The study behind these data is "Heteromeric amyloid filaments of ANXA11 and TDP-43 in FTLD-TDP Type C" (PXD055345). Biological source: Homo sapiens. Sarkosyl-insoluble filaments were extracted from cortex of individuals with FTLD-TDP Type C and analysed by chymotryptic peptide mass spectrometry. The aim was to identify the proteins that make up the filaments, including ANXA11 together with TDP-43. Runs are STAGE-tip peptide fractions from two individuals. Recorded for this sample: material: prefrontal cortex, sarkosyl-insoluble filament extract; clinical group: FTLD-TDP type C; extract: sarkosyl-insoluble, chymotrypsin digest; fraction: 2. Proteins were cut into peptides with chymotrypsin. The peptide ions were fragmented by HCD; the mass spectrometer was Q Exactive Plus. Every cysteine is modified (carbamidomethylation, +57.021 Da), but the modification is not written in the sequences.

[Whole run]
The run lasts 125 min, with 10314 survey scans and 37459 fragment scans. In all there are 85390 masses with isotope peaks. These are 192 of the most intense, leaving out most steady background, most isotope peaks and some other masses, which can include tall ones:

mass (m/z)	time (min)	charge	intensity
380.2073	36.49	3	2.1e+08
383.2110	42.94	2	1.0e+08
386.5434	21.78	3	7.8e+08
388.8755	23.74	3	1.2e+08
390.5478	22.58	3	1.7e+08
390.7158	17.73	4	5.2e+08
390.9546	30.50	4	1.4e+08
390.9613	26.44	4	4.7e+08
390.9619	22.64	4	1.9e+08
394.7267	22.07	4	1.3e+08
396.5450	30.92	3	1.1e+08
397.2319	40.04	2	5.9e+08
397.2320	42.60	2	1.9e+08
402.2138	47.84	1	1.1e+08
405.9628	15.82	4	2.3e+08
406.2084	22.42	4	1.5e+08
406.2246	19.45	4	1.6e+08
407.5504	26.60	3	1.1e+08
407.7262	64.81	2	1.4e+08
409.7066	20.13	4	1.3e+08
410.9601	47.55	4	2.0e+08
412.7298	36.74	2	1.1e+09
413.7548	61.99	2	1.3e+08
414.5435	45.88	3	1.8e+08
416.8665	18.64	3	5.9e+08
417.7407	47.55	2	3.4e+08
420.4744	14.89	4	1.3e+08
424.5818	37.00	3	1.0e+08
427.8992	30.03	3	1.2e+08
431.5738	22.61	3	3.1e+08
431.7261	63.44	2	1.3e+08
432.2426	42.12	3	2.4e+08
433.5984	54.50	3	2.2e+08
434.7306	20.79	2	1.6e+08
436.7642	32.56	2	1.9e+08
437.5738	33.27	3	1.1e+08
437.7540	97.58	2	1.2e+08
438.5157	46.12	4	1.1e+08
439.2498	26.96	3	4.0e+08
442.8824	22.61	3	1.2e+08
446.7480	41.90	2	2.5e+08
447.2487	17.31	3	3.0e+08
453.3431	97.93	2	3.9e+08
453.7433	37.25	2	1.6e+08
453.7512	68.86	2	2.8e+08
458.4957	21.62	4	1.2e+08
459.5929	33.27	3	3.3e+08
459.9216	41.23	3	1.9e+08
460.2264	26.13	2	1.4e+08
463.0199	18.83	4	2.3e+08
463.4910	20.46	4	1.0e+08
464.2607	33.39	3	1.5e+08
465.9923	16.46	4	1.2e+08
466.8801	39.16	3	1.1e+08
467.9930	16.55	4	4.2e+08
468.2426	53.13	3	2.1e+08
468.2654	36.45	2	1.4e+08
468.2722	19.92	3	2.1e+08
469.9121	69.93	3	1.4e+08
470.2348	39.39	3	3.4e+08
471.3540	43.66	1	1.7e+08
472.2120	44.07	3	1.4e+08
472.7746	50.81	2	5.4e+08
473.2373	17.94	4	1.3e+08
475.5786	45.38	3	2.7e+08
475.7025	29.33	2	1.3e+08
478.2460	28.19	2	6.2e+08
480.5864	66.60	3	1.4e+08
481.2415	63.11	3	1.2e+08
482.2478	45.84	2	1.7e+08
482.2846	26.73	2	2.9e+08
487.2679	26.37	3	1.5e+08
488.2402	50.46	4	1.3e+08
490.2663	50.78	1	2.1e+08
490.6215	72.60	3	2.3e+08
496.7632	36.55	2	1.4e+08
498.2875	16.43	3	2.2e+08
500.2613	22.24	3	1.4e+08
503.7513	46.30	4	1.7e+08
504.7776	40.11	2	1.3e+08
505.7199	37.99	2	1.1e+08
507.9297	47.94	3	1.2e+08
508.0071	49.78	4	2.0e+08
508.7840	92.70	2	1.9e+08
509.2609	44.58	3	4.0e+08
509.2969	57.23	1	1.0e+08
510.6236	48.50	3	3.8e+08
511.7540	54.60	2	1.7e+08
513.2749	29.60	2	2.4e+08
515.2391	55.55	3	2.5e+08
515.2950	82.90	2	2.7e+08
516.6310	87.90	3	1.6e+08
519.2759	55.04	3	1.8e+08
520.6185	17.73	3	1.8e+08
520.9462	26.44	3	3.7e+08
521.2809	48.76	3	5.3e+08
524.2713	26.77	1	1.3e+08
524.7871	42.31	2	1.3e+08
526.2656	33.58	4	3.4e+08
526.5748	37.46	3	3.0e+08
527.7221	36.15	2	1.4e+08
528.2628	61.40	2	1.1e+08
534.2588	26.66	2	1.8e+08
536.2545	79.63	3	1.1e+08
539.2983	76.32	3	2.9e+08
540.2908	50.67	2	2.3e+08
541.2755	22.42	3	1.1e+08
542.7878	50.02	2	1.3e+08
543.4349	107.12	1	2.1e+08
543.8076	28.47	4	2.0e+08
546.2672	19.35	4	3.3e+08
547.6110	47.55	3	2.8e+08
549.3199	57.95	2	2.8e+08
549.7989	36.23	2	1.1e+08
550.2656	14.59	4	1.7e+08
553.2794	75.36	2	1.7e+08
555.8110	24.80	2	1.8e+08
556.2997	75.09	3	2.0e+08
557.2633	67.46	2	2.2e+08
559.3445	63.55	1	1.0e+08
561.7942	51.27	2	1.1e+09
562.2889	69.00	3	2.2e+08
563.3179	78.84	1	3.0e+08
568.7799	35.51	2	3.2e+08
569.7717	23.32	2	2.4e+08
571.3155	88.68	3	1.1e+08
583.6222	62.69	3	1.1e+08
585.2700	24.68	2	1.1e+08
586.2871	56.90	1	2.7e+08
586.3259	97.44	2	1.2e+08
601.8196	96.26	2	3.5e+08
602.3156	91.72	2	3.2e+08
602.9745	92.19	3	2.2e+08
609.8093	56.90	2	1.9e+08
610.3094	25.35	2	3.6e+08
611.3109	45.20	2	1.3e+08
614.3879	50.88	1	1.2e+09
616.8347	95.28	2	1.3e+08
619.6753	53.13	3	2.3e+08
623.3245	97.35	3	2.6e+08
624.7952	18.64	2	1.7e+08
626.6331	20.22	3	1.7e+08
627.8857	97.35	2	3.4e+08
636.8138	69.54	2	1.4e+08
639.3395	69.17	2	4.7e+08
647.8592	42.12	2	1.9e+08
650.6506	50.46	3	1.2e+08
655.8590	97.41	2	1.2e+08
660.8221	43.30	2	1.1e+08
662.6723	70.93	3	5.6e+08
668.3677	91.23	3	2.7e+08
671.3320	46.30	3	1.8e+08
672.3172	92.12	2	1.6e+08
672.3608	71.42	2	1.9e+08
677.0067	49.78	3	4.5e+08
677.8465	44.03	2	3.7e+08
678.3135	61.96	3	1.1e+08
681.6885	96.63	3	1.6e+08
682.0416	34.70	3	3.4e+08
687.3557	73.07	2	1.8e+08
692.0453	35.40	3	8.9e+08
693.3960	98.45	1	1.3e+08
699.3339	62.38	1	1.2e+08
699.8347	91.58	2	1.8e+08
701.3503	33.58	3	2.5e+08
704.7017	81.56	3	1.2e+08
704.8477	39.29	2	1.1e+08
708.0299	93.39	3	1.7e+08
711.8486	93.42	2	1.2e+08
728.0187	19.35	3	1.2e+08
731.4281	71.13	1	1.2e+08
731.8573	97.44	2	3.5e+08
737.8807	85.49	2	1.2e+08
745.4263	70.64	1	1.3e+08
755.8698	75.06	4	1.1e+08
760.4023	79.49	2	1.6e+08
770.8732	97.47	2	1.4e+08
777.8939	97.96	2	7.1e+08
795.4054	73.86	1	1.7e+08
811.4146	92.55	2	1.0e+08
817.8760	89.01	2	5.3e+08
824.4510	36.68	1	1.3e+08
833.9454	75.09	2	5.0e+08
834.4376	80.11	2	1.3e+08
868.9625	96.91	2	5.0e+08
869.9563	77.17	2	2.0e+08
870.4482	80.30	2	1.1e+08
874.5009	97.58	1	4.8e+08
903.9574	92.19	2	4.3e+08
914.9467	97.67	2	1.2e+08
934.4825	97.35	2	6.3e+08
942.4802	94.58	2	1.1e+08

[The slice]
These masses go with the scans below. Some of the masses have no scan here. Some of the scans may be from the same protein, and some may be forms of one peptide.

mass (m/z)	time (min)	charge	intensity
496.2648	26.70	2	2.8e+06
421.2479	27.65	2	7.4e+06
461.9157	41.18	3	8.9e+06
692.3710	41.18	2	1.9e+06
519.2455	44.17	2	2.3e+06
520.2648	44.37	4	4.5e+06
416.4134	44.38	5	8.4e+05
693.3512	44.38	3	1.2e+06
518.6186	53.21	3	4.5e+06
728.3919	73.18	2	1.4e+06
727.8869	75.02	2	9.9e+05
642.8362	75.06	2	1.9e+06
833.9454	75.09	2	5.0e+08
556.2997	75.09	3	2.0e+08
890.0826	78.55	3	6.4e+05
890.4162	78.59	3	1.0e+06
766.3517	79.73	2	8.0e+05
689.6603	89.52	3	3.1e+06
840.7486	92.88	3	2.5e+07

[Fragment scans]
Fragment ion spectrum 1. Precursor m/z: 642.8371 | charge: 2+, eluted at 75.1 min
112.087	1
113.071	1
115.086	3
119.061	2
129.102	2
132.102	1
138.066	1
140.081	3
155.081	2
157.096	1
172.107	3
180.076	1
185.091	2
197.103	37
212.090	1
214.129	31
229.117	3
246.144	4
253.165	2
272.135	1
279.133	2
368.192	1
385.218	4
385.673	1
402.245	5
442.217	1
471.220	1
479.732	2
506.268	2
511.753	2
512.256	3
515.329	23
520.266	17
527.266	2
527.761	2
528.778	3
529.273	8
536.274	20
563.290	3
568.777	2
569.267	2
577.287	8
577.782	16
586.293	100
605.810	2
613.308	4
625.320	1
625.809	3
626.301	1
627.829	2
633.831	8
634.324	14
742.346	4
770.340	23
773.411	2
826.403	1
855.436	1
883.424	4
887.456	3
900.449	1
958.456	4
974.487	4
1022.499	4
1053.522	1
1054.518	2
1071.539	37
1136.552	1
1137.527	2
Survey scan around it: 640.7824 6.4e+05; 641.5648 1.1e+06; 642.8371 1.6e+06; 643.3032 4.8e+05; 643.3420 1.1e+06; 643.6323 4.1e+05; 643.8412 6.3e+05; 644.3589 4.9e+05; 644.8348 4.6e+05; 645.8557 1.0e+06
First choice: GRPSNEELRNL (prob. 99%)
From: Septin-11 (SEPTIN11, Q9NVA2)
Fragment annotation: 132.10 = y_1 | 246.14 = y_2 | 402.25 = y_3 | 515.33 = y_4 | 773.41 = y_6 | 887.46 = y_7 | 974.49 = y_8 | 1071.54 = y_9 | 536.27 = y_9++ | 214.13 = b_2 | 512.26 = b_5 | 770.34 = b_7 | 385.67 = b_7++ | 883.42 = b_8 | 442.22 = b_8++ | 520.27 = b_9++ | 577.29 = b_10++ | 229.12 = y_2-NH3 | 385.22 = y_3-NH3 | 1053.52 = y_9-H2O | 1054.52 = y_9-NH3 | 527.27 = y_9-H2O++ | 527.76 = y_9-NH3++ | 605.81 = y_10-NH3++ | 197.10 = b_2-NH3 | 1022.50 = b_9-NH3 | 511.75 = b_9-NH3++ | 568.78 = b_10-NH3++ | 742.35 = a_7 | 855.44 = a_8 | 633.83 = prec-H2O++ | 634.32 = prec-NH3++ | 157.10 = int. PS-CO | 185.09 = int. PS | 112.09 = immonium R-NH3

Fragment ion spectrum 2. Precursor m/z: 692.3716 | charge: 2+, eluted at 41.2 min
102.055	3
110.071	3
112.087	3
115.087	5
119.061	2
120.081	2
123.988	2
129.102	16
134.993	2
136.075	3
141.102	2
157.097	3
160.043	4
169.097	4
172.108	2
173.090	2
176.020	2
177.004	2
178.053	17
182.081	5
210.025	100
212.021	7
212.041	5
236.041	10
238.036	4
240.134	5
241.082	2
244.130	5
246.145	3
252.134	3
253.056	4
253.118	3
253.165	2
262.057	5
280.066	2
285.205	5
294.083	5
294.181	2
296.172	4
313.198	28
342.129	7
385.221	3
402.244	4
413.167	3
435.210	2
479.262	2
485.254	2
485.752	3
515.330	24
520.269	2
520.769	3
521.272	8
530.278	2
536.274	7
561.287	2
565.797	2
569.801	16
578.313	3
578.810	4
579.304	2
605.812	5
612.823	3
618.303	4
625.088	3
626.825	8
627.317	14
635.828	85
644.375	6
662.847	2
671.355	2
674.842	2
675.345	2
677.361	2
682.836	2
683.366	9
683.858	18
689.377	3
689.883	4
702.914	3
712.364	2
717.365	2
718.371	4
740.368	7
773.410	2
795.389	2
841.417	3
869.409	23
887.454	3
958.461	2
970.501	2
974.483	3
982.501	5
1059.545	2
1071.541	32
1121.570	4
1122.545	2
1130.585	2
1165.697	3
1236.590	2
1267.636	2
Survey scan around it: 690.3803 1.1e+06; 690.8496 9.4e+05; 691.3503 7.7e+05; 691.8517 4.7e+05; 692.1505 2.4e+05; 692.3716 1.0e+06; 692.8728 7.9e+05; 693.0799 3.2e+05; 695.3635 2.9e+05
Relative to scan 1, this peptide measures about 99.07 Da heavier. Shared peaks include that scan's y_2, y_3, y_4, y_6, y_7, y_8, y_9 and y_9++. Shifted by that mass, divided by the ion's charge: that scan's b_2 to 313.20 (b_3 here), b_7 to 869.41 (b_8 here), b_7++ to 435.21 (b_8++ here), b_8 to 982.50 (b_9 here), b_9++ to 569.80 (b_10++ here).
First choice: VGRPSNEELRNL (prob. 99%)
From: Septin-11 (SEPTIN11, Q9NVA2)
Fragment annotation: 246.15 = y_2 | 402.24 = y_3 | 515.33 = y_4 | 644.38 = y_5 | 773.41 = y_6 | 887.45 = y_7 | 974.48 = y_8 | 1071.54 = y_9 | 536.27 = y_9++ | 157.10 = b_2 | 313.20 = b_3 | 740.37 = b_7 | 869.41 = b_8 | 435.21 = b_8++ | 982.50 = b_9 | 569.80 = b_10++ | 626.83 = b_11++ | 385.22 = y_3-NH3 | 605.81 = y_10-NH3++ | 1267.64 = y_11-NH3 | 296.17 = b_3-NH3 | 1121.57 = b_10-NH3 | 561.29 = b_10-NH3++ | 618.30 = b_11-NH3++ | 129.10 = a_2 | 285.21 = a_3 | 841.42 = a_8 | 683.37 = prec-H2O++ | 683.86 = prec-NH3++ | 102.06 = immonium E | 112.09 = immonium R-NH3

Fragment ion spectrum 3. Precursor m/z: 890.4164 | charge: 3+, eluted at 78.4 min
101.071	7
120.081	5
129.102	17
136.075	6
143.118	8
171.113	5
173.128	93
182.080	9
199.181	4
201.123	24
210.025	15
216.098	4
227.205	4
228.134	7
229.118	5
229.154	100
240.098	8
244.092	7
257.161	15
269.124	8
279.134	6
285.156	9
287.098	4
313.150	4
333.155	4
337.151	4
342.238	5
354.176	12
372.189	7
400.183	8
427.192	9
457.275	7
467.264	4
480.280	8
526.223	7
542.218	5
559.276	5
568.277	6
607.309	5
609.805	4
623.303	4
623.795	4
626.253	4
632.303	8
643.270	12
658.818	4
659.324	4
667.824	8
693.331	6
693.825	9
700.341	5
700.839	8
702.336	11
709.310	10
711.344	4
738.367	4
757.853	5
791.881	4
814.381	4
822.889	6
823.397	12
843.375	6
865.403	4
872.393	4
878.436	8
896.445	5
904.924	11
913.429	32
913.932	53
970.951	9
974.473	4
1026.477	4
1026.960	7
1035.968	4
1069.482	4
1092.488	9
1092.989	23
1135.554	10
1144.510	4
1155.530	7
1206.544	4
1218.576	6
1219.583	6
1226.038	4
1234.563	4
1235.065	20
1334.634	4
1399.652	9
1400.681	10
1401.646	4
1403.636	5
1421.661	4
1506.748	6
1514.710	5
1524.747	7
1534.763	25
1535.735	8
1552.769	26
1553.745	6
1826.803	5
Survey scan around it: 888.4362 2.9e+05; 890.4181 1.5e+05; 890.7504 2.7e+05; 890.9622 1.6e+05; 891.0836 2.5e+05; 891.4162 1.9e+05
First choice: SIGGGIDQDPSQN[Deamidated]PFSEDKTDKGIY (prob. 75%) or SIGGGIDQDPSQNPFSEDKTDKGIY picked at isotope +1 (prob. 10%)
Either deamidation, or the instrument picked a heavier isotope.
From: Tax1-binding protein 3 (TAX1BP3, O14907)
Fragment annotation for the leading candidate: 182.08 = y_1 | 480.28 = y_4 | 1399.65 = y_12 | 700.34 = y_12++ | 1514.71 = y_13 | 757.85 = y_13++ | 865.40 = y_15++ | 913.93 = y_16++ | 1092.99 = y_19++ | 1206.54 = y_22++ | 1235.07 = y_23++ | 201.12 = b_2 | 372.19 = b_5 | 843.38 = b_9 | 1155.53 = b_12 | 904.92 = y_16-H2O++ | 1026.48 = y_18-H2O++ | 1026.96 = y_18-NH3++ | 1226.04 = y_23-H2O++ | 354.18 = b_5-H2O | 467.26 = b_6-H2O | 711.34 = b_8-NH3 | 173.13 = a_2 | 228.13 = int. IGG | 285.16 = int. IGGG | 313.15 = int. PSQ | 101.07 = immonium Q | 120.08 = immonium F | 136.08 = immonium Y | 700.84 = y_12++ M+1

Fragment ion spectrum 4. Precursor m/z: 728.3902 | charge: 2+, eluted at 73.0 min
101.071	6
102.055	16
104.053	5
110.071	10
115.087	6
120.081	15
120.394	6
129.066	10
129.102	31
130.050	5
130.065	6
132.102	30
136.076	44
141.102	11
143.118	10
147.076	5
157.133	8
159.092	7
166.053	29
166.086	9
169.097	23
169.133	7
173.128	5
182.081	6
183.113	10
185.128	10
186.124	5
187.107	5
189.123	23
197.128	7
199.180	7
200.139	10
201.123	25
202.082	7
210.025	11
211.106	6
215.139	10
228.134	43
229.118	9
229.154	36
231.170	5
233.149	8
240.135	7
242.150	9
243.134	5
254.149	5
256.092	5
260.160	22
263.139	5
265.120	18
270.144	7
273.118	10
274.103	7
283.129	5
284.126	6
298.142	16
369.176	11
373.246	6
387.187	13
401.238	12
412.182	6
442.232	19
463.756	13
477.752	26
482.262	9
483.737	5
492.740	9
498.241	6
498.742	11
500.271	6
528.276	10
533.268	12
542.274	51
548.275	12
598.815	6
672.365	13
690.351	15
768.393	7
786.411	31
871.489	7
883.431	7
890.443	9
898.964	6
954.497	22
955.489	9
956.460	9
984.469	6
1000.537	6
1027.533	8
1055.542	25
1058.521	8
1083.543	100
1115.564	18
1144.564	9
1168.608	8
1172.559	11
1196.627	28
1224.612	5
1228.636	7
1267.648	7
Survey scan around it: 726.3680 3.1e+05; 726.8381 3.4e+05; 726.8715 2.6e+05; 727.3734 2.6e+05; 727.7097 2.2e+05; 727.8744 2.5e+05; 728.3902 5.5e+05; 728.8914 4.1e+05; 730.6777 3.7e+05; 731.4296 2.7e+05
First choice: VTRVSEGGPAEIAGL (prob. 98%)
From: Tax1-binding protein 3 (TAX1BP3, O14907)
Fragment annotation: 132.10 = y_1 | 189.12 = y_2 | 260.16 = y_3 | 373.25 = y_4 | 201.12 = b_2 | 672.37 = b_6 | 786.41 = b_8 | 442.23 = b_9++ | 954.50 = b_10 | 477.75 = b_10++ | 1083.54 = b_11 | 542.27 = b_11++ | 1196.63 = b_12 | 598.82 = b_12++ | 242.15 = y_3-H2O | 183.11 = b_2-H2O | 768.39 = b_8-H2O | 533.27 = b_11-H2O++ | 173.13 = a_2 | 256.09 = int. SEG-H2O | 274.10 = int. SEG | 298.14 = int. PAE | 482.26 = int. PAEIA | 102.06 = immonium E
Probable second peptide in the scan: LNIDESQRVPATL (2+), giving 228.13 = b_2 | 233.15 = y_2 | 401.24 = y_4 | 1000.54 = y_9 | 1055.54 = b_9 | 1115.56 = y_10

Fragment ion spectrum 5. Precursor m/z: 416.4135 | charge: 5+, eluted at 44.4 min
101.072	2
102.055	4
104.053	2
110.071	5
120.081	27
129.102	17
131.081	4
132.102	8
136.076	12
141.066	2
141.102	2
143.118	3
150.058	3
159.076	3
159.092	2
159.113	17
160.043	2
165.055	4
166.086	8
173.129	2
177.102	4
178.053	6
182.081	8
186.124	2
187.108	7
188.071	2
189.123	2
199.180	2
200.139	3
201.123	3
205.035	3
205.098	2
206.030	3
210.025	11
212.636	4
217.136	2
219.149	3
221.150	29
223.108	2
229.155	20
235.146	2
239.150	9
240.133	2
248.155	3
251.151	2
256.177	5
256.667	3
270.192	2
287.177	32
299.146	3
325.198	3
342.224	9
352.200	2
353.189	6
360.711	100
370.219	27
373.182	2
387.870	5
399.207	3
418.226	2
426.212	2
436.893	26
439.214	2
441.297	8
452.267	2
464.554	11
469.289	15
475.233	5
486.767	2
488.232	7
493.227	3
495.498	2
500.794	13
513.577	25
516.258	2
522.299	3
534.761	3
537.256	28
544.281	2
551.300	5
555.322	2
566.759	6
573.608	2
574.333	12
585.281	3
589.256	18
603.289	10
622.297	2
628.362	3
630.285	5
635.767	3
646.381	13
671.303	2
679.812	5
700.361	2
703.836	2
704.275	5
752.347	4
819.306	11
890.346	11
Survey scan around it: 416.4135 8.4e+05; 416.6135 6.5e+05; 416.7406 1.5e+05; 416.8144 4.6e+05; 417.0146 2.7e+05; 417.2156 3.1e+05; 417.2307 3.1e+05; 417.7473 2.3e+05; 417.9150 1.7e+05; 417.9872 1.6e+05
First choice: VRNVADDTRSEDLRREF (prob. 99%)
From: Serine/arginine-rich splicing factor 10 (SRSF10, O75494)
Fragment annotation: 166.09 = y_1 | 360.71 = y_5++ | 418.23 = y_6++ | 436.89 = y_10+++ | 475.23 = y_11+++ | 513.58 = y_12+++ | 537.26 = y_13+++ | 256.18 = b_2 | 370.22 = b_3 | 469.29 = b_4 | 235.15 = b_4++ | 679.81 = b_12++ | 352.20 = y_5-NH3++ | 703.84 = y_11-NH3++ | 239.15 = b_2-NH3 | 120.08 = b_2-NH3++ | 353.19 = b_3-NH3 | 177.10 = b_3-NH3++ | 671.30 = b_12-NH3++ | 342.22 = a_3 | 270.19 = int. LR | 373.18 = int. DTR | 102.06 = immonium E

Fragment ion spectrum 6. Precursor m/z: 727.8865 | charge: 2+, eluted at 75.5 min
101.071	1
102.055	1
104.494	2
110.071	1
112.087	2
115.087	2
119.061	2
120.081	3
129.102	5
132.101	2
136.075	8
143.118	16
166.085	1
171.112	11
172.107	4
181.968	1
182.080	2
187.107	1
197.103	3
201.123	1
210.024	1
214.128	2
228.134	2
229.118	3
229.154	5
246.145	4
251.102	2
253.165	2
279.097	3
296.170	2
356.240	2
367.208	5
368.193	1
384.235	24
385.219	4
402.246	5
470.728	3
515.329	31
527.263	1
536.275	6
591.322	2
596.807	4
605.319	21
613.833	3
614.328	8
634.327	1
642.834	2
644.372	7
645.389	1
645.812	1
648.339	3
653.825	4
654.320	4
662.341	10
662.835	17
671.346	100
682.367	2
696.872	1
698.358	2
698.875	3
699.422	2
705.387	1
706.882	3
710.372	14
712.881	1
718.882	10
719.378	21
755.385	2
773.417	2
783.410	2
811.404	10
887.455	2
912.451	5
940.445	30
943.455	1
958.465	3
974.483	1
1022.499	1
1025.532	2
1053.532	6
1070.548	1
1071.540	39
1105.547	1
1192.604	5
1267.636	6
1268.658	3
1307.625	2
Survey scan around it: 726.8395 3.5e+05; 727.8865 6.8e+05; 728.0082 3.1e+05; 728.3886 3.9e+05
Relative to scan 2, this peptide measures about 71.03 Da heavier. Shared peaks include that scan's y_3, y_4, y_5, y_6, y_7, y_8, y_9 and y_9++. Shifted by that mass, divided by the ion's charge: that scan's b_2 to 228.13 (b_3 here), b_3 to 384.24 (b_4 here), b_7 to 811.40 (b_8 here), b_8 to 940.45 (b_9 here), b_8++ to 470.73 (b_9++ here).
First choice: AVGRPSNEELRNL (prob. 99%)
From: Septin-11 (SEPTIN11, Q9NVA2)
Fragment annotation: 132.10 = y_1 | 246.15 = y_2 | 402.25 = y_3 | 515.33 = y_4 | 644.37 = y_5 | 773.42 = y_6 | 887.46 = y_7 | 974.48 = y_8 | 1071.54 = y_9 | 536.28 = y_9++ | 614.33 = y_10++ | 642.83 = y_11++ | 171.11 = b_2 | 228.13 = b_3 | 384.24 = b_4 | 682.37 = b_7 | 811.40 = b_8 | 940.45 = b_9 | 470.73 = b_9++ | 1053.53 = b_10 | 527.26 = b_10++ | 605.32 = b_11++ | 662.34 = b_12++ | 229.12 = y_2-NH3 | 385.22 = y_3-NH3 | 1267.64 = y_11-NH3 | 634.33 = y_11-NH3++ | 367.21 = b_4-NH3 | 1192.60 = b_11-NH3 | 596.81 = b_11-NH3++ | 653.83 = b_12-NH3++ | 143.12 = a_2 | 356.24 = a_4 | 783.41 = a_8 | 912.45 = a_9 | 1025.53 = a_10 | 718.88 = prec-H2O++ | 719.38 = prec-NH3++ | 214.13 = int. GR | 102.06 = immonium E | 112.09 = immonium R-NH3

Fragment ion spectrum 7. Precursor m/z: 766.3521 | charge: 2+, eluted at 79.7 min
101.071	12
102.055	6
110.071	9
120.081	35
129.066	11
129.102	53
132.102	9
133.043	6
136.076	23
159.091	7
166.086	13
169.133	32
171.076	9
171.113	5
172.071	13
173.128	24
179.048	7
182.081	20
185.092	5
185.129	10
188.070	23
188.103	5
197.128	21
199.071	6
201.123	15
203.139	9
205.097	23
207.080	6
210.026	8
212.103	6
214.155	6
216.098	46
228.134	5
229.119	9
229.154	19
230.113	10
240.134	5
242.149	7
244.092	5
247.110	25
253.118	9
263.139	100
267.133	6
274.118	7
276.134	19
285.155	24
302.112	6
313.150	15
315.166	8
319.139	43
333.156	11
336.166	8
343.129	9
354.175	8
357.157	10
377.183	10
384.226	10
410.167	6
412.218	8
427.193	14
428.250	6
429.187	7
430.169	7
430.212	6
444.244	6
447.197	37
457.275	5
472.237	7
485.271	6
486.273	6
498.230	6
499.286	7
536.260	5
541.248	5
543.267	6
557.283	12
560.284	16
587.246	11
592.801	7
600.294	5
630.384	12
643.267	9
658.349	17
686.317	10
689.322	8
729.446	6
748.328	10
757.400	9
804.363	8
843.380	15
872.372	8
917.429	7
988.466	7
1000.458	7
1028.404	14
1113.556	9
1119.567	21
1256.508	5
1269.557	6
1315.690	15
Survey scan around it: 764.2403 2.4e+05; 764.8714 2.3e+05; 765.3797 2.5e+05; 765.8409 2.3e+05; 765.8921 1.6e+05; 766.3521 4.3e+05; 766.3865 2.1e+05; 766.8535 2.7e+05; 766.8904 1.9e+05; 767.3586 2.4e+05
First choice: SIGGGIDQDPSQNPF (prob. 99%)
From: Tax1-binding protein 3 (TAX1BP3, O14907)
Fragment annotation: 166.09 = y_1 | 263.14 = y_2 | 377.18 = y_3 | 689.32 = y_6 | 804.36 = y_7 | 201.12 = b_2 | 315.17 = b_4 | 485.27 = b_6 | 600.29 = b_7 | 843.38 = b_9 | 1269.56 = b_13 | 240.13 = b_3-H2O | 354.18 = b_5-H2O | 173.13 = a_2 | 457.28 = a_6 | 172.07 = int. GGG | 228.13 = int. IGG | 285.16 = int. IGGG | 313.15 = int. PSQ | 427.19 = int. PSQN | 101.07 = immonium Q | 120.08 = immonium F

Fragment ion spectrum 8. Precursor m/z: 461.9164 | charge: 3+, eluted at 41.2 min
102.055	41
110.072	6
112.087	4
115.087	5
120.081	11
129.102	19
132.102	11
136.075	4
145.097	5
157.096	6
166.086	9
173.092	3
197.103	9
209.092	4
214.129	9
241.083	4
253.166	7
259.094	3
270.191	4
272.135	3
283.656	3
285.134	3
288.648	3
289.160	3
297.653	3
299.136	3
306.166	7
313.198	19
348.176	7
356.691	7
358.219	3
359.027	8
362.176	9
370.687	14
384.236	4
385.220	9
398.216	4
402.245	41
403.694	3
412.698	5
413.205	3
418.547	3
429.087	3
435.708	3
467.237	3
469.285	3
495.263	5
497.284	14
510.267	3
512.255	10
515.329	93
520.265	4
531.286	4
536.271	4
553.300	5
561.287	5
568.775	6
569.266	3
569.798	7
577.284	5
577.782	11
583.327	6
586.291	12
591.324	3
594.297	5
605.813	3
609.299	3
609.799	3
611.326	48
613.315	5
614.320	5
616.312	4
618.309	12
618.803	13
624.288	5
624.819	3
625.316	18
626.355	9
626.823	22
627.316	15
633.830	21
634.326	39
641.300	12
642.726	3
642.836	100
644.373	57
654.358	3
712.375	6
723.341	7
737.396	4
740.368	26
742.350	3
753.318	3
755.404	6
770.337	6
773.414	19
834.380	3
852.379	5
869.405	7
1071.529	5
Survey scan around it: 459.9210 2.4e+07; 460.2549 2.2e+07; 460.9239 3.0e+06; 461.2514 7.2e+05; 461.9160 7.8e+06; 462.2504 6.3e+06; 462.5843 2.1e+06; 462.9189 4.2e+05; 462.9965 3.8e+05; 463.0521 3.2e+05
Same neutral mass as scan 2, at another charge and at about the same time. Recurring here: scan 2's b_8, b_10++, b_11++, y_3, y_4, y_5, y_6 and y_9++.
First choice: VGRPSNEELRNL (prob. 99%)
From: Septin-11 (SEPTIN11, Q9NVA2)
Fragment annotation: 132.10 = y_1 | 402.25 = y_3 | 515.33 = y_4 | 644.37 = y_5 | 773.41 = y_6 | 536.27 = y_9++ | 614.32 = y_10++ | 642.84 = y_11++ | 157.10 = b_2 | 313.20 = b_3 | 497.28 = b_5 | 611.33 = b_6 | 306.17 = b_6++ | 740.37 = b_7 | 370.69 = b_7++ | 869.41 = b_8 | 569.80 = b_10++ | 626.82 = b_11++ | 384.24 = y_3-H2O | 385.22 = y_3-NH3 | 626.36 = y_5-H2O | 755.40 = y_6-H2O | 605.81 = y_10-NH3++ | 633.83 = y_11-H2O++ | 634.33 = y_11-NH3++ | 594.30 = b_6-NH3 | 297.65 = b_6-NH3++ | 723.34 = b_7-NH3 | 362.18 = b_7-NH3++ | 852.38 = b_8-NH3 | 561.29 = b_10-NH3++ | 618.31 = b_11-NH3++ | 129.10 = a_2 | 469.29 = a_5 | 583.33 = a_6 | 712.38 = a_7 | 214.13 = int. GR | 241.08 = int. EE-H2O | 259.09 = int. EE | 270.19 = int. LR | 299.14 = int. PSN | 398.22 = int. GRPS | 102.06 = immonium E | 112.09 = immonium R-NH3

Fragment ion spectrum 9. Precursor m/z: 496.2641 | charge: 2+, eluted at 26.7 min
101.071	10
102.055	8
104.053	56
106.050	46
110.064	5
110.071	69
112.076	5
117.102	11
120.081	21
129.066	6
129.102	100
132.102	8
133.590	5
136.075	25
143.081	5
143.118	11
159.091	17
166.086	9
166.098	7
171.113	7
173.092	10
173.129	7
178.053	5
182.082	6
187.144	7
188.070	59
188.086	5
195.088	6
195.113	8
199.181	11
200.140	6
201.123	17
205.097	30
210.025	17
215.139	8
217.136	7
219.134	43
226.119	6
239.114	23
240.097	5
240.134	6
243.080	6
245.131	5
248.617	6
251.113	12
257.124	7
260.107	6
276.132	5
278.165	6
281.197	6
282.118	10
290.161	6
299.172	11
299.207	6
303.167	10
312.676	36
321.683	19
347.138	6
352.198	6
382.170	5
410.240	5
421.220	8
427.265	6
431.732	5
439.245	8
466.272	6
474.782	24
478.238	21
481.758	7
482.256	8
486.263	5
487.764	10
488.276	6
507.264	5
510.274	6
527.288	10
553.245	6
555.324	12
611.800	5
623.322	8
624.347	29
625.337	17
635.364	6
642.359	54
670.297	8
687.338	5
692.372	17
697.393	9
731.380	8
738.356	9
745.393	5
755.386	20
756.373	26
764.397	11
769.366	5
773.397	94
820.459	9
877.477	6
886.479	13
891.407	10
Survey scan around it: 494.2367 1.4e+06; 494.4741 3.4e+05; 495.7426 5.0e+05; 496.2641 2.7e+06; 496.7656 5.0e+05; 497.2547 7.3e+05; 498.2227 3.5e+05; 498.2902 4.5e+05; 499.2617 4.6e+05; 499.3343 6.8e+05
First choice: KAVQQSMLS (prob. 99%)
From: Tax1-binding protein 3 (TAX1BP3, O14907)
Fragment annotation: 106.05 = y_1 | 219.13 = y_2 | 200.14 = b_2 | 299.21 = b_3 | 427.27 = b_4 | 555.32 = b_5 | 278.17 = b_5++ | 642.36 = b_6 | 321.68 = b_6++ | 773.40 = b_7 | 886.48 = b_8 | 201.12 = y_2-H2O | 281.20 = b_3-H2O | 410.24 = b_4-NH3 | 624.35 = b_6-H2O | 625.34 = b_6-NH3 | 312.68 = b_6-H2O++ | 755.39 = b_7-H2O | 756.37 = b_7-NH3 | 299.17 = int. AVQ | 347.14 = int. QSM | 101.07 = immonium Q | 104.05 = immonium M

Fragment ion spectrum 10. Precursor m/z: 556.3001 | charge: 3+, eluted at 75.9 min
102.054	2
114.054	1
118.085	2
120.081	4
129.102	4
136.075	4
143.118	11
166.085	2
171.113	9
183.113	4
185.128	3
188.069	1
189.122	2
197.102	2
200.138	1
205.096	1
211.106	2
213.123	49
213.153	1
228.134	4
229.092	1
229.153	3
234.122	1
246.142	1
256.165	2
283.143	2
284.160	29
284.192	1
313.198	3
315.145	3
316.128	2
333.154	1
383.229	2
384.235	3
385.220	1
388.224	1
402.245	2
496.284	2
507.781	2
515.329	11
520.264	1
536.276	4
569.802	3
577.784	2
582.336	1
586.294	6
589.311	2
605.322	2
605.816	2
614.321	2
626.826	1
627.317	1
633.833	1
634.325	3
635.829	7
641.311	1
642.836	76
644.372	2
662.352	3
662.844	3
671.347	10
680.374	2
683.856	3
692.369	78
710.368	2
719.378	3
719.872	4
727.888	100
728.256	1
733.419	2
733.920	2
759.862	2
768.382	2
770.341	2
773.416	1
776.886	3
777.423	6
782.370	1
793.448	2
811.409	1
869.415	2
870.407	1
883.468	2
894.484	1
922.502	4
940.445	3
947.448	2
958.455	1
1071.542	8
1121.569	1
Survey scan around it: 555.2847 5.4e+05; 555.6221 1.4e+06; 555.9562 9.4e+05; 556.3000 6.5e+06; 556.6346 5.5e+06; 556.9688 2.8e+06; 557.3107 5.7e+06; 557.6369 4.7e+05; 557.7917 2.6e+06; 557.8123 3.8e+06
Compared with scan 6, the neutral mass is about 212.12 Da heavier. Shared peaks include scan 6's y_3, y_4, y_5, y_6, y_9, y_9++, y_10++ and y_11++. Moved by the same mass: scan 6's b_2 to 383.23 (b_4 here), b_7 to 894.48 (b_9 here).
First choice: [Acetyl]-AVAVGRPSNEELRNL (prob. 99%)
From: Septin-11 (SEPTIN11, Q9NVA2)
Fragment annotation: 246.14 = y_2 | 402.25 = y_3 | 515.33 = y_4 | 644.37 = y_5 | 773.42 = y_6 | 1071.54 = y_9 | 536.28 = y_9++ | 614.32 = y_10++ | 642.84 = y_11++ | 692.37 = y_12++ | 727.89 = y_13++ | 777.42 = y_14++ | 114.05 = b_1 | 213.12 = b_2 | 284.16 = b_3 | 383.23 = b_4 | 894.48 = b_9 | 228.13 = y_2-H2O | 384.24 = y_3-H2O | 385.22 = y_3-NH3 | 605.32 = y_10-H2O++ | 605.82 = y_10-NH3++ | 633.83 = y_11-H2O++ | 634.33 = y_11-NH3++ | 683.86 = y_12-NH3++ | 719.38 = y_13-NH3++ | 185.13 = a_2 | 256.17 = a_3 | 143.12 = int. VA-CO | 171.11 = int. VA | 313.20 = int. VGR | 102.05 = immonium E

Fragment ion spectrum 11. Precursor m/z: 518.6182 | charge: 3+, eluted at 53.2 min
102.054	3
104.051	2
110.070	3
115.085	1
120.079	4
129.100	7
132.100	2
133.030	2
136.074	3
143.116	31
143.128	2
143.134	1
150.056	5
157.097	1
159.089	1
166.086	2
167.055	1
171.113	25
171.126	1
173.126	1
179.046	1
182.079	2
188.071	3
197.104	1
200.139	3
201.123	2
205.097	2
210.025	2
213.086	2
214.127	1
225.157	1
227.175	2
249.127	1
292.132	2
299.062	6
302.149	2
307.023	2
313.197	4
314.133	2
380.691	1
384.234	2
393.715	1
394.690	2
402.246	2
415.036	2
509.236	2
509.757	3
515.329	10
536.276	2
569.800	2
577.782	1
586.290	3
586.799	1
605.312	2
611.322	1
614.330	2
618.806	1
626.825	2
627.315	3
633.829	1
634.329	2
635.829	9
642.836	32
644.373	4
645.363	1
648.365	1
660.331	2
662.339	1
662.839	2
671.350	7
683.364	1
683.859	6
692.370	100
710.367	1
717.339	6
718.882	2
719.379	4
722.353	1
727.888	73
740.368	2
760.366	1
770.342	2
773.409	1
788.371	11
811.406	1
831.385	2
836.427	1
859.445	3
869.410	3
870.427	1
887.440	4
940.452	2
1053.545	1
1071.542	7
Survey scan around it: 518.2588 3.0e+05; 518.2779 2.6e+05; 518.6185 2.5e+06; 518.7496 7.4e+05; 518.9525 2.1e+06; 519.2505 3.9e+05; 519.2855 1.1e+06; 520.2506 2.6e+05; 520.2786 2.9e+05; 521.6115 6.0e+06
Against scan 6, the neutral mass is about 99.07 Da heavier. Shared peaks include scan 6's y_3, y_4, y_5, y_6, y_9, y_9++, y_10++ and y_11++.
First choice: VAVGRPSNEELRNL (prob. 99%)
From: Septin-11 (SEPTIN11, Q9NVA2)
Fragment annotation: 132.10 = y_1 | 402.25 = y_3 | 515.33 = y_4 | 644.37 = y_5 | 773.41 = y_6 | 1071.54 = y_9 | 536.28 = y_9++ | 614.33 = y_10++ | 642.84 = y_11++ | 692.37 = y_12++ | 727.89 = y_13++ | 171.11 = b_2 | 384.23 = y_3-H2O | 870.43 = y_7-NH3 | 633.83 = y_11-H2O++ | 634.33 = y_11-NH3++ | 683.36 = y_12-H2O++ | 683.86 = y_12-NH3++ | 718.88 = y_13-H2O++ | 719.38 = y_13-NH3++ | 143.12 = a_2 | 157.10 = int. VG | 313.20 = int. VGR | 102.05 = immonium E

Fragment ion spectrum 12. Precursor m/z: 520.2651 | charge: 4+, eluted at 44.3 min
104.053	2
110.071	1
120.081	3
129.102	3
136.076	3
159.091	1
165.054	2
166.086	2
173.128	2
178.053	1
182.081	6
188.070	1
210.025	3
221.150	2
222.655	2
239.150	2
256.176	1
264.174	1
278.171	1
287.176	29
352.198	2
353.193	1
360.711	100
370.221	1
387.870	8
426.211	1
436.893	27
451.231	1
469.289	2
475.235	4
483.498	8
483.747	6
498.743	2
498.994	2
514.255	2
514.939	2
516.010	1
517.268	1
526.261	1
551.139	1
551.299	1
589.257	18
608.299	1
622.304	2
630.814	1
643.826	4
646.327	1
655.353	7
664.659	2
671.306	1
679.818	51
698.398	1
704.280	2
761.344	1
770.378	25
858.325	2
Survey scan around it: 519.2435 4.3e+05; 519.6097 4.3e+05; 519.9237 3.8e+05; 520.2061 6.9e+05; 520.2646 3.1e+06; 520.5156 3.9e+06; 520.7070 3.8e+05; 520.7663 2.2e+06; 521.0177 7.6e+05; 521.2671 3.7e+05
Same neutral mass as scan 5, in a different charge state and at about the same time. Shared peaks include scan 5's b_2, b_3, b_4, b_12++, y_1, y_5++, y_10+++ and y_11+++.
First choice: VRNVADDTRSEDLRREF (prob. 99%)
From: Serine/arginine-rich splicing factor 10 (SRSF10, O75494)
Fragment annotation: 166.09 = y_1 | 451.23 = y_3 | 360.71 = y_5++ | 526.26 = y_8++ | 436.89 = y_10+++ | 475.24 = y_11+++ | 608.30 = y_15+++ | 256.18 = b_2 | 370.22 = b_3 | 469.29 = b_4 | 655.35 = b_6 | 770.38 = b_7 | 622.30 = b_11++ | 679.82 = b_12++ | 352.20 = y_5-NH3++ | 646.33 = y_10-NH3++ | 761.34 = y_12-NH3++ | 239.15 = b_2-NH3 | 120.08 = b_2-NH3++ | 353.19 = b_3-NH3 | 671.31 = b_12-NH3++ | 516.01 = prec-NH3++++

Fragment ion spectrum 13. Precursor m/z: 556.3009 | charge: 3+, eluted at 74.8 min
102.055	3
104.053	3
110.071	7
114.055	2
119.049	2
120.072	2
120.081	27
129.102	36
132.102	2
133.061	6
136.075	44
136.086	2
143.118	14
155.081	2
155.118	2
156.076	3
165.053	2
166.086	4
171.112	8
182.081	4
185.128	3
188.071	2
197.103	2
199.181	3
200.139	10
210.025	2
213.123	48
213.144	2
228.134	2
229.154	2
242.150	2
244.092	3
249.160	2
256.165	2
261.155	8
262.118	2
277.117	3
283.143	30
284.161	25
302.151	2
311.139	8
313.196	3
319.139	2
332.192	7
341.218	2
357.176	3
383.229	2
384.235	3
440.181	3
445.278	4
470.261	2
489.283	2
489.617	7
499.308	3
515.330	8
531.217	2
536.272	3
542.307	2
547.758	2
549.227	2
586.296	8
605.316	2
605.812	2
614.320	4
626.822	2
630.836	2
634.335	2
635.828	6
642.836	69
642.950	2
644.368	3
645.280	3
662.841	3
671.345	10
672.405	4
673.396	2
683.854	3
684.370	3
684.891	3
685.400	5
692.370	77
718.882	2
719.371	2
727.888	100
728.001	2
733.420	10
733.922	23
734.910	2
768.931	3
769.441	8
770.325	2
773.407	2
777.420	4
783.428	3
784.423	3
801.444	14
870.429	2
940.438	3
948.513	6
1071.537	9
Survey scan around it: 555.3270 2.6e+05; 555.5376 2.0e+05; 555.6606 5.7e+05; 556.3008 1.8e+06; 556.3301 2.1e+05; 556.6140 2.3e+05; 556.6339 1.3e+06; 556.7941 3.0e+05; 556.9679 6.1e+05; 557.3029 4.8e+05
Same precursor as scan 10. Recurring here: scan 10's y_6, y_9, y_9++, y_10++, y_11++, y_12++, y_13++ and y_14++.
First choice: [Acetyl]-AVAVGRPSNEELRNL (prob. 99%)
From: Septin-11 (SEPTIN11, Q9NVA2)
Fragment annotation: 132.10 = y_1 | 515.33 = y_4 | 644.37 = y_5 | 773.41 = y_6 | 1071.54 = y_9 | 536.27 = y_9++ | 614.32 = y_10++ | 642.84 = y_11++ | 692.37 = y_12++ | 727.89 = y_13++ | 777.42 = y_14++ | 114.06 = b_1 | 213.12 = b_2 | 284.16 = b_3 | 383.23 = b_4 | 228.13 = y_2-H2O | 384.24 = y_3-H2O | 870.43 = y_7-NH3 | 605.32 = y_10-H2O++ | 605.81 = y_10-NH3++ | 683.85 = y_12-NH3++ | 718.88 = y_13-H2O++ | 719.37 = y_13-NH3++ | 185.13 = a_2 | 256.17 = a_3 | 143.12 = int. VA-CO | 171.11 = int. VA | 244.09 = int. NE | 313.20 = int. VGR | 102.06 = immonium E

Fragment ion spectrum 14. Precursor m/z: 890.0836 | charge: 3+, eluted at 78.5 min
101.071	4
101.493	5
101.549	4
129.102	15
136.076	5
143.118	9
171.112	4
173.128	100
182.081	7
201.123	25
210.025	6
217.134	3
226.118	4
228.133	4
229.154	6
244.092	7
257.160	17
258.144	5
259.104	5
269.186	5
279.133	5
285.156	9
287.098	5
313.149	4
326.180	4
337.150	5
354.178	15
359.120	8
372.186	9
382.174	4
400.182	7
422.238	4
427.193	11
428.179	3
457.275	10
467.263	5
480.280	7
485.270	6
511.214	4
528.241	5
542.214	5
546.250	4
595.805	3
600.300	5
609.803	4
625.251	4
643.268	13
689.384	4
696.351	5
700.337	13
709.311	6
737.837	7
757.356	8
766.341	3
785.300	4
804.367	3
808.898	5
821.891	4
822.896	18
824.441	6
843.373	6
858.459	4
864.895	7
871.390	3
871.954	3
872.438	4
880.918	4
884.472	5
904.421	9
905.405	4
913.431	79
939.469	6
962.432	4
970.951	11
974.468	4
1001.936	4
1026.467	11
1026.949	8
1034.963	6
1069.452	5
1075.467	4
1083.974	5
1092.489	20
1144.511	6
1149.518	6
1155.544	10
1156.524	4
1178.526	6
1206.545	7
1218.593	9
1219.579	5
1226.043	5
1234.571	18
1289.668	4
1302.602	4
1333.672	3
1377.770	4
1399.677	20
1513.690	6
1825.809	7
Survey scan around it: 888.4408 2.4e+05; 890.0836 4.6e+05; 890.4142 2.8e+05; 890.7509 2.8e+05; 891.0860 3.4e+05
Relative to scan 7, the neutral mass is about 1136.54 Da heavier. Shared peaks include scan 7's b_2, b_6, b_7 and b_9. Shifted by that mass: scan 7's y_1 to 1302.60 (y_11 here), y_2 to 1399.68 (y_12 here).
First choice: SIGGGIDQDPSQNPFSEDKTDKGIY (prob. 99%)
From: Tax1-binding protein 3 (TAX1BP3, O14907)
Fragment annotation: 182.08 = y_1 | 480.28 = y_4 | 696.35 = y_6 | 824.44 = y_7 | 939.47 = y_8 | 1302.60 = y_11 | 1399.68 = y_12 | 700.34 = y_12++ | 757.36 = y_13++ | 864.90 = y_15++ | 913.43 = y_16++ | 970.95 = y_17++ | 1034.96 = y_18++ | 1092.49 = y_19++ | 804.37 = y_22+++ | 1234.57 = y_23++ | 201.12 = b_2 | 258.14 = b_3 | 372.19 = b_5 | 485.27 = b_6 | 600.30 = b_7 | 843.37 = b_9 | 1155.54 = b_12 | 1513.69 = b_15 | 904.42 = y_16-H2O++ | 962.43 = y_17-NH3++ | 1026.47 = y_18-NH3++ | 1083.97 = y_19-NH3++ | 1226.04 = y_23-NH3++ | 354.18 = b_5-H2O | 467.26 = b_6-H2O | 1178.53 = b_23-H2O++ | 173.13 = a_2 | 457.28 = a_6 | 143.12 = int. IG-CO | 171.11 = int. IG | 228.13 = int. IGG | 244.09 = int. DQ | 285.16 = int. IGGG | 313.15 = int. PSQ | 359.12 = int. DQD | 427.19 = int. PSQN | 428.18 = int. QDPS | 101.07 = immonium Q | 136.08 = immonium Y

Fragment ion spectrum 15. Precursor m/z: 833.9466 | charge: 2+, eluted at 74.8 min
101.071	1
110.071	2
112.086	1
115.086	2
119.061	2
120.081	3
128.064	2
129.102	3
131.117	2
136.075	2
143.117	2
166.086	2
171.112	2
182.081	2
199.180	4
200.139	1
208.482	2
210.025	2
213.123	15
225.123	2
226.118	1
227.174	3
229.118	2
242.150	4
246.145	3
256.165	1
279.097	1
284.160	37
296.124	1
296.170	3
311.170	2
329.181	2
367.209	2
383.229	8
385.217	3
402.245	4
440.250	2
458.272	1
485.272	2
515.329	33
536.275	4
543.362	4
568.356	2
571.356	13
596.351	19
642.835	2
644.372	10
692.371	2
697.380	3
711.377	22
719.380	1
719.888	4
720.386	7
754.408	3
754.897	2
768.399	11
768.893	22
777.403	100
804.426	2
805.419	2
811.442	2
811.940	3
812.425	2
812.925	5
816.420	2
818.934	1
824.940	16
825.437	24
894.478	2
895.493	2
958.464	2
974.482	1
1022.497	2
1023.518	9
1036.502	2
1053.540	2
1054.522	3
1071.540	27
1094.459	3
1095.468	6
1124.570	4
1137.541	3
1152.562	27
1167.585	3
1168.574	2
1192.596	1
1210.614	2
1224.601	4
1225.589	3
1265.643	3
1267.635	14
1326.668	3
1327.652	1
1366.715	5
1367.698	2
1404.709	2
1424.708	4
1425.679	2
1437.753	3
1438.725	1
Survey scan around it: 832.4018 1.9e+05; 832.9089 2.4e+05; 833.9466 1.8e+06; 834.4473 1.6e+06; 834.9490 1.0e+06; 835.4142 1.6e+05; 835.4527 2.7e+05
The same neutral mass as scan 10, at another charge. The peaks in common include that scan's y_2, y_3, y_4, y_5, y_9, y_9++, y_11++ and y_12++.
First choice: [Acetyl]-AVAVGRPSNEELRNL (prob. 99%)
From: Septin-11 (SEPTIN11, Q9NVA2)
Fragment annotation: 246.15 = y_2 | 402.25 = y_3 | 515.33 = y_4 | 644.37 = y_5 | 974.48 = y_8 | 1071.54 = y_9 | 536.28 = y_9++ | 642.84 = y_11++ | 692.37 = y_12++ | 213.12 = b_2 | 284.16 = b_3 | 383.23 = b_4 | 440.25 = b_5 | 596.35 = b_6 | 894.48 = b_9 | 1023.52 = b_10 | 1152.56 = b_11 | 1265.64 = b_12 | 711.38 = b_13++ | 768.40 = b_14++ | 229.12 = y_2-NH3 | 385.22 = y_3-NH3 | 1053.54 = y_9-H2O | 1054.52 = y_9-NH3 | 1210.61 = y_10-NH3 | 1267.64 = y_11-NH3 | 1366.72 = y_12-NH3 | 1437.75 = y_13-NH3 | 719.38 = y_13-NH3++ | 1404.71 = b_13-NH3 | 256.17 = a_3 | 568.36 = a_6 | 1124.57 = a_11 | 824.94 = prec-H2O++ | 825.44 = prec-NH3++ | 143.12 = int. VA-CO | 171.11 = int. VA | 112.09 = immonium R-NH3

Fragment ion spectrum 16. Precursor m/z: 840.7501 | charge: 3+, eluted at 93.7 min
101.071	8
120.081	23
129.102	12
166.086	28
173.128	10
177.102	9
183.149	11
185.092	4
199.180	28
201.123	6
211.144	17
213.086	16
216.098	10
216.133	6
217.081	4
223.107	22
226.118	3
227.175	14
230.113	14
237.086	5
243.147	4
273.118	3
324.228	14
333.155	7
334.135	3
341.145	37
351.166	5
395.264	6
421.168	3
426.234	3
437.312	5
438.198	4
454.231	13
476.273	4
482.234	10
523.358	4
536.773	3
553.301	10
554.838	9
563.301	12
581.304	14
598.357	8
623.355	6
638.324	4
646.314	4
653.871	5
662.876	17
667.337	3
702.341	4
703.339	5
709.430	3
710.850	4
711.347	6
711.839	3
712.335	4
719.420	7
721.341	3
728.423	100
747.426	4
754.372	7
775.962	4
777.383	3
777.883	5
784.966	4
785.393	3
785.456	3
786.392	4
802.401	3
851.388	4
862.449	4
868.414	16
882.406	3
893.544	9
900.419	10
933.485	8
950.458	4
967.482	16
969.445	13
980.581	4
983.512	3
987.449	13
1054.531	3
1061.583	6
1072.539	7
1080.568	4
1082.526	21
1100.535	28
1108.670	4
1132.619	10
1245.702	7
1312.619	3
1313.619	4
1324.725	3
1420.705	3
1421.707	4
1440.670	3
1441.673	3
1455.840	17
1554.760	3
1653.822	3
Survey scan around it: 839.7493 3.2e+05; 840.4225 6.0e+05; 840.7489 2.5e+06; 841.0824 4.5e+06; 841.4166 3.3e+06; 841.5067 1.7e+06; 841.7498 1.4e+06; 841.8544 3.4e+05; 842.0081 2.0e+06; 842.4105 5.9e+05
First choice: SLSGHVGFDSLPDQLVNKSTSQGF (prob. 99%)
From: Septin-11 (SEPTIN11, Q9NVA2)
Fragment annotation: 166.09 = y_1 | 223.11 = y_2 | 351.17 = y_3 | 438.20 = y_4 | 754.37 = y_7 | 868.41 = y_8 | 967.48 = y_9 | 1080.57 = y_10 | 1420.71 = y_13 | 710.85 = y_13++ | 201.12 = b_2 | 482.23 = b_5 | 581.30 = b_6 | 638.32 = b_7 | 785.39 = b_8 | 900.42 = b_9 | 987.45 = b_10 | 1100.54 = b_11 | 1312.62 = b_13 | 1440.67 = b_14 | 777.38 = b_15++ | 333.16 = y_3-H2O | 334.14 = y_3-NH3 | 421.17 = y_4-NH3 | 851.39 = y_8-NH3 | 950.46 = y_9-NH3 | 702.34 = y_13-NH3++ | 802.40 = y_15-NH3++ | 882.41 = b_9-H2O | 969.45 = b_10-H2O | 1082.53 = b_11-H2O | 711.84 = b_14-H2O++ | 173.13 = a_2 | 1072.54 = a_11 | 273.12 = int. SQG | 341.15 = int. PDQ | 454.23 = int. LPDQ | 667.34 = int. PDQLVN | 101.07 = immonium Q | 120.08 = immonium F | 711.35 = y_13++ M+1 | 712.34 = b_14-H2O++ M+1 | 777.88 = b_15++ M+1 | 1313.62 = b_13 M+1 | 1421.71 = y_13 M+1 | 1441.67 = b_14 M+1

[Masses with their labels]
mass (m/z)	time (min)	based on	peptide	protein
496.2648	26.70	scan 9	KAVQQSMLS	TAX1BP3
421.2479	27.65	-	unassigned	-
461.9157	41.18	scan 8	VGRPSNEELRNL	SEPTIN11
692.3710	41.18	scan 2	VGRPSNEELRNL	SEPTIN11
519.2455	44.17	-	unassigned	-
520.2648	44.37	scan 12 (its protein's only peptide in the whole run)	VRNVADDTRSEDLRREF	SRSF10 (rests on one peptide)
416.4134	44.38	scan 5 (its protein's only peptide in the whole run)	VRNVADDTRSEDLRREF	SRSF10 (rests on one peptide)
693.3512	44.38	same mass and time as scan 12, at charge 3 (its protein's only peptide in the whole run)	VRNVADDTRSEDLRREF	SRSF10 (rests on one peptide)
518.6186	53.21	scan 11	VAVGRPSNEELRNL	SEPTIN11
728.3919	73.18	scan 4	VTRVSEGGPAEIAGL	TAX1BP3
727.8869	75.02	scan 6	AVGRPSNEELRNL	SEPTIN11
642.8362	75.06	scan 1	GRPSNEELRNL	SEPTIN11
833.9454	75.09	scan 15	[Acetyl]-AVAVGRPSNEELRNL	SEPTIN11
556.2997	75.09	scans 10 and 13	[Acetyl]-AVAVGRPSNEELRNL	SEPTIN11
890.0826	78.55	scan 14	SIGGGIDQDPSQNPFSEDKTDKGIY	TAX1BP3
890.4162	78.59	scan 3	SIGGGIDQDPSQN[Deamidated]PFSEDKTDKGIY (uncertain)	TAX1BP3
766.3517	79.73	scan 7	SIGGGIDQDPSQNPF	TAX1BP3
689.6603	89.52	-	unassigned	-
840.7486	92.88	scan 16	SLSGHVGFDSLPDQLVNKSTSQGF	SEPTIN11

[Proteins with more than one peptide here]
- Scans 1, 2, 6, 8, 10, 11, 13, 15 and 16: 6 peptides of Septin-11 (SEPTIN11, Q9NVA2). These scans cover residues 2-40 of its 429 residues.
- Scans 3, 4, 7, 9 and 14: 4 peptides of Tax1-binding protein 3 (TAX1BP3, O14907). These scans cover residues 32-71 and 116-124 of its 124 residues.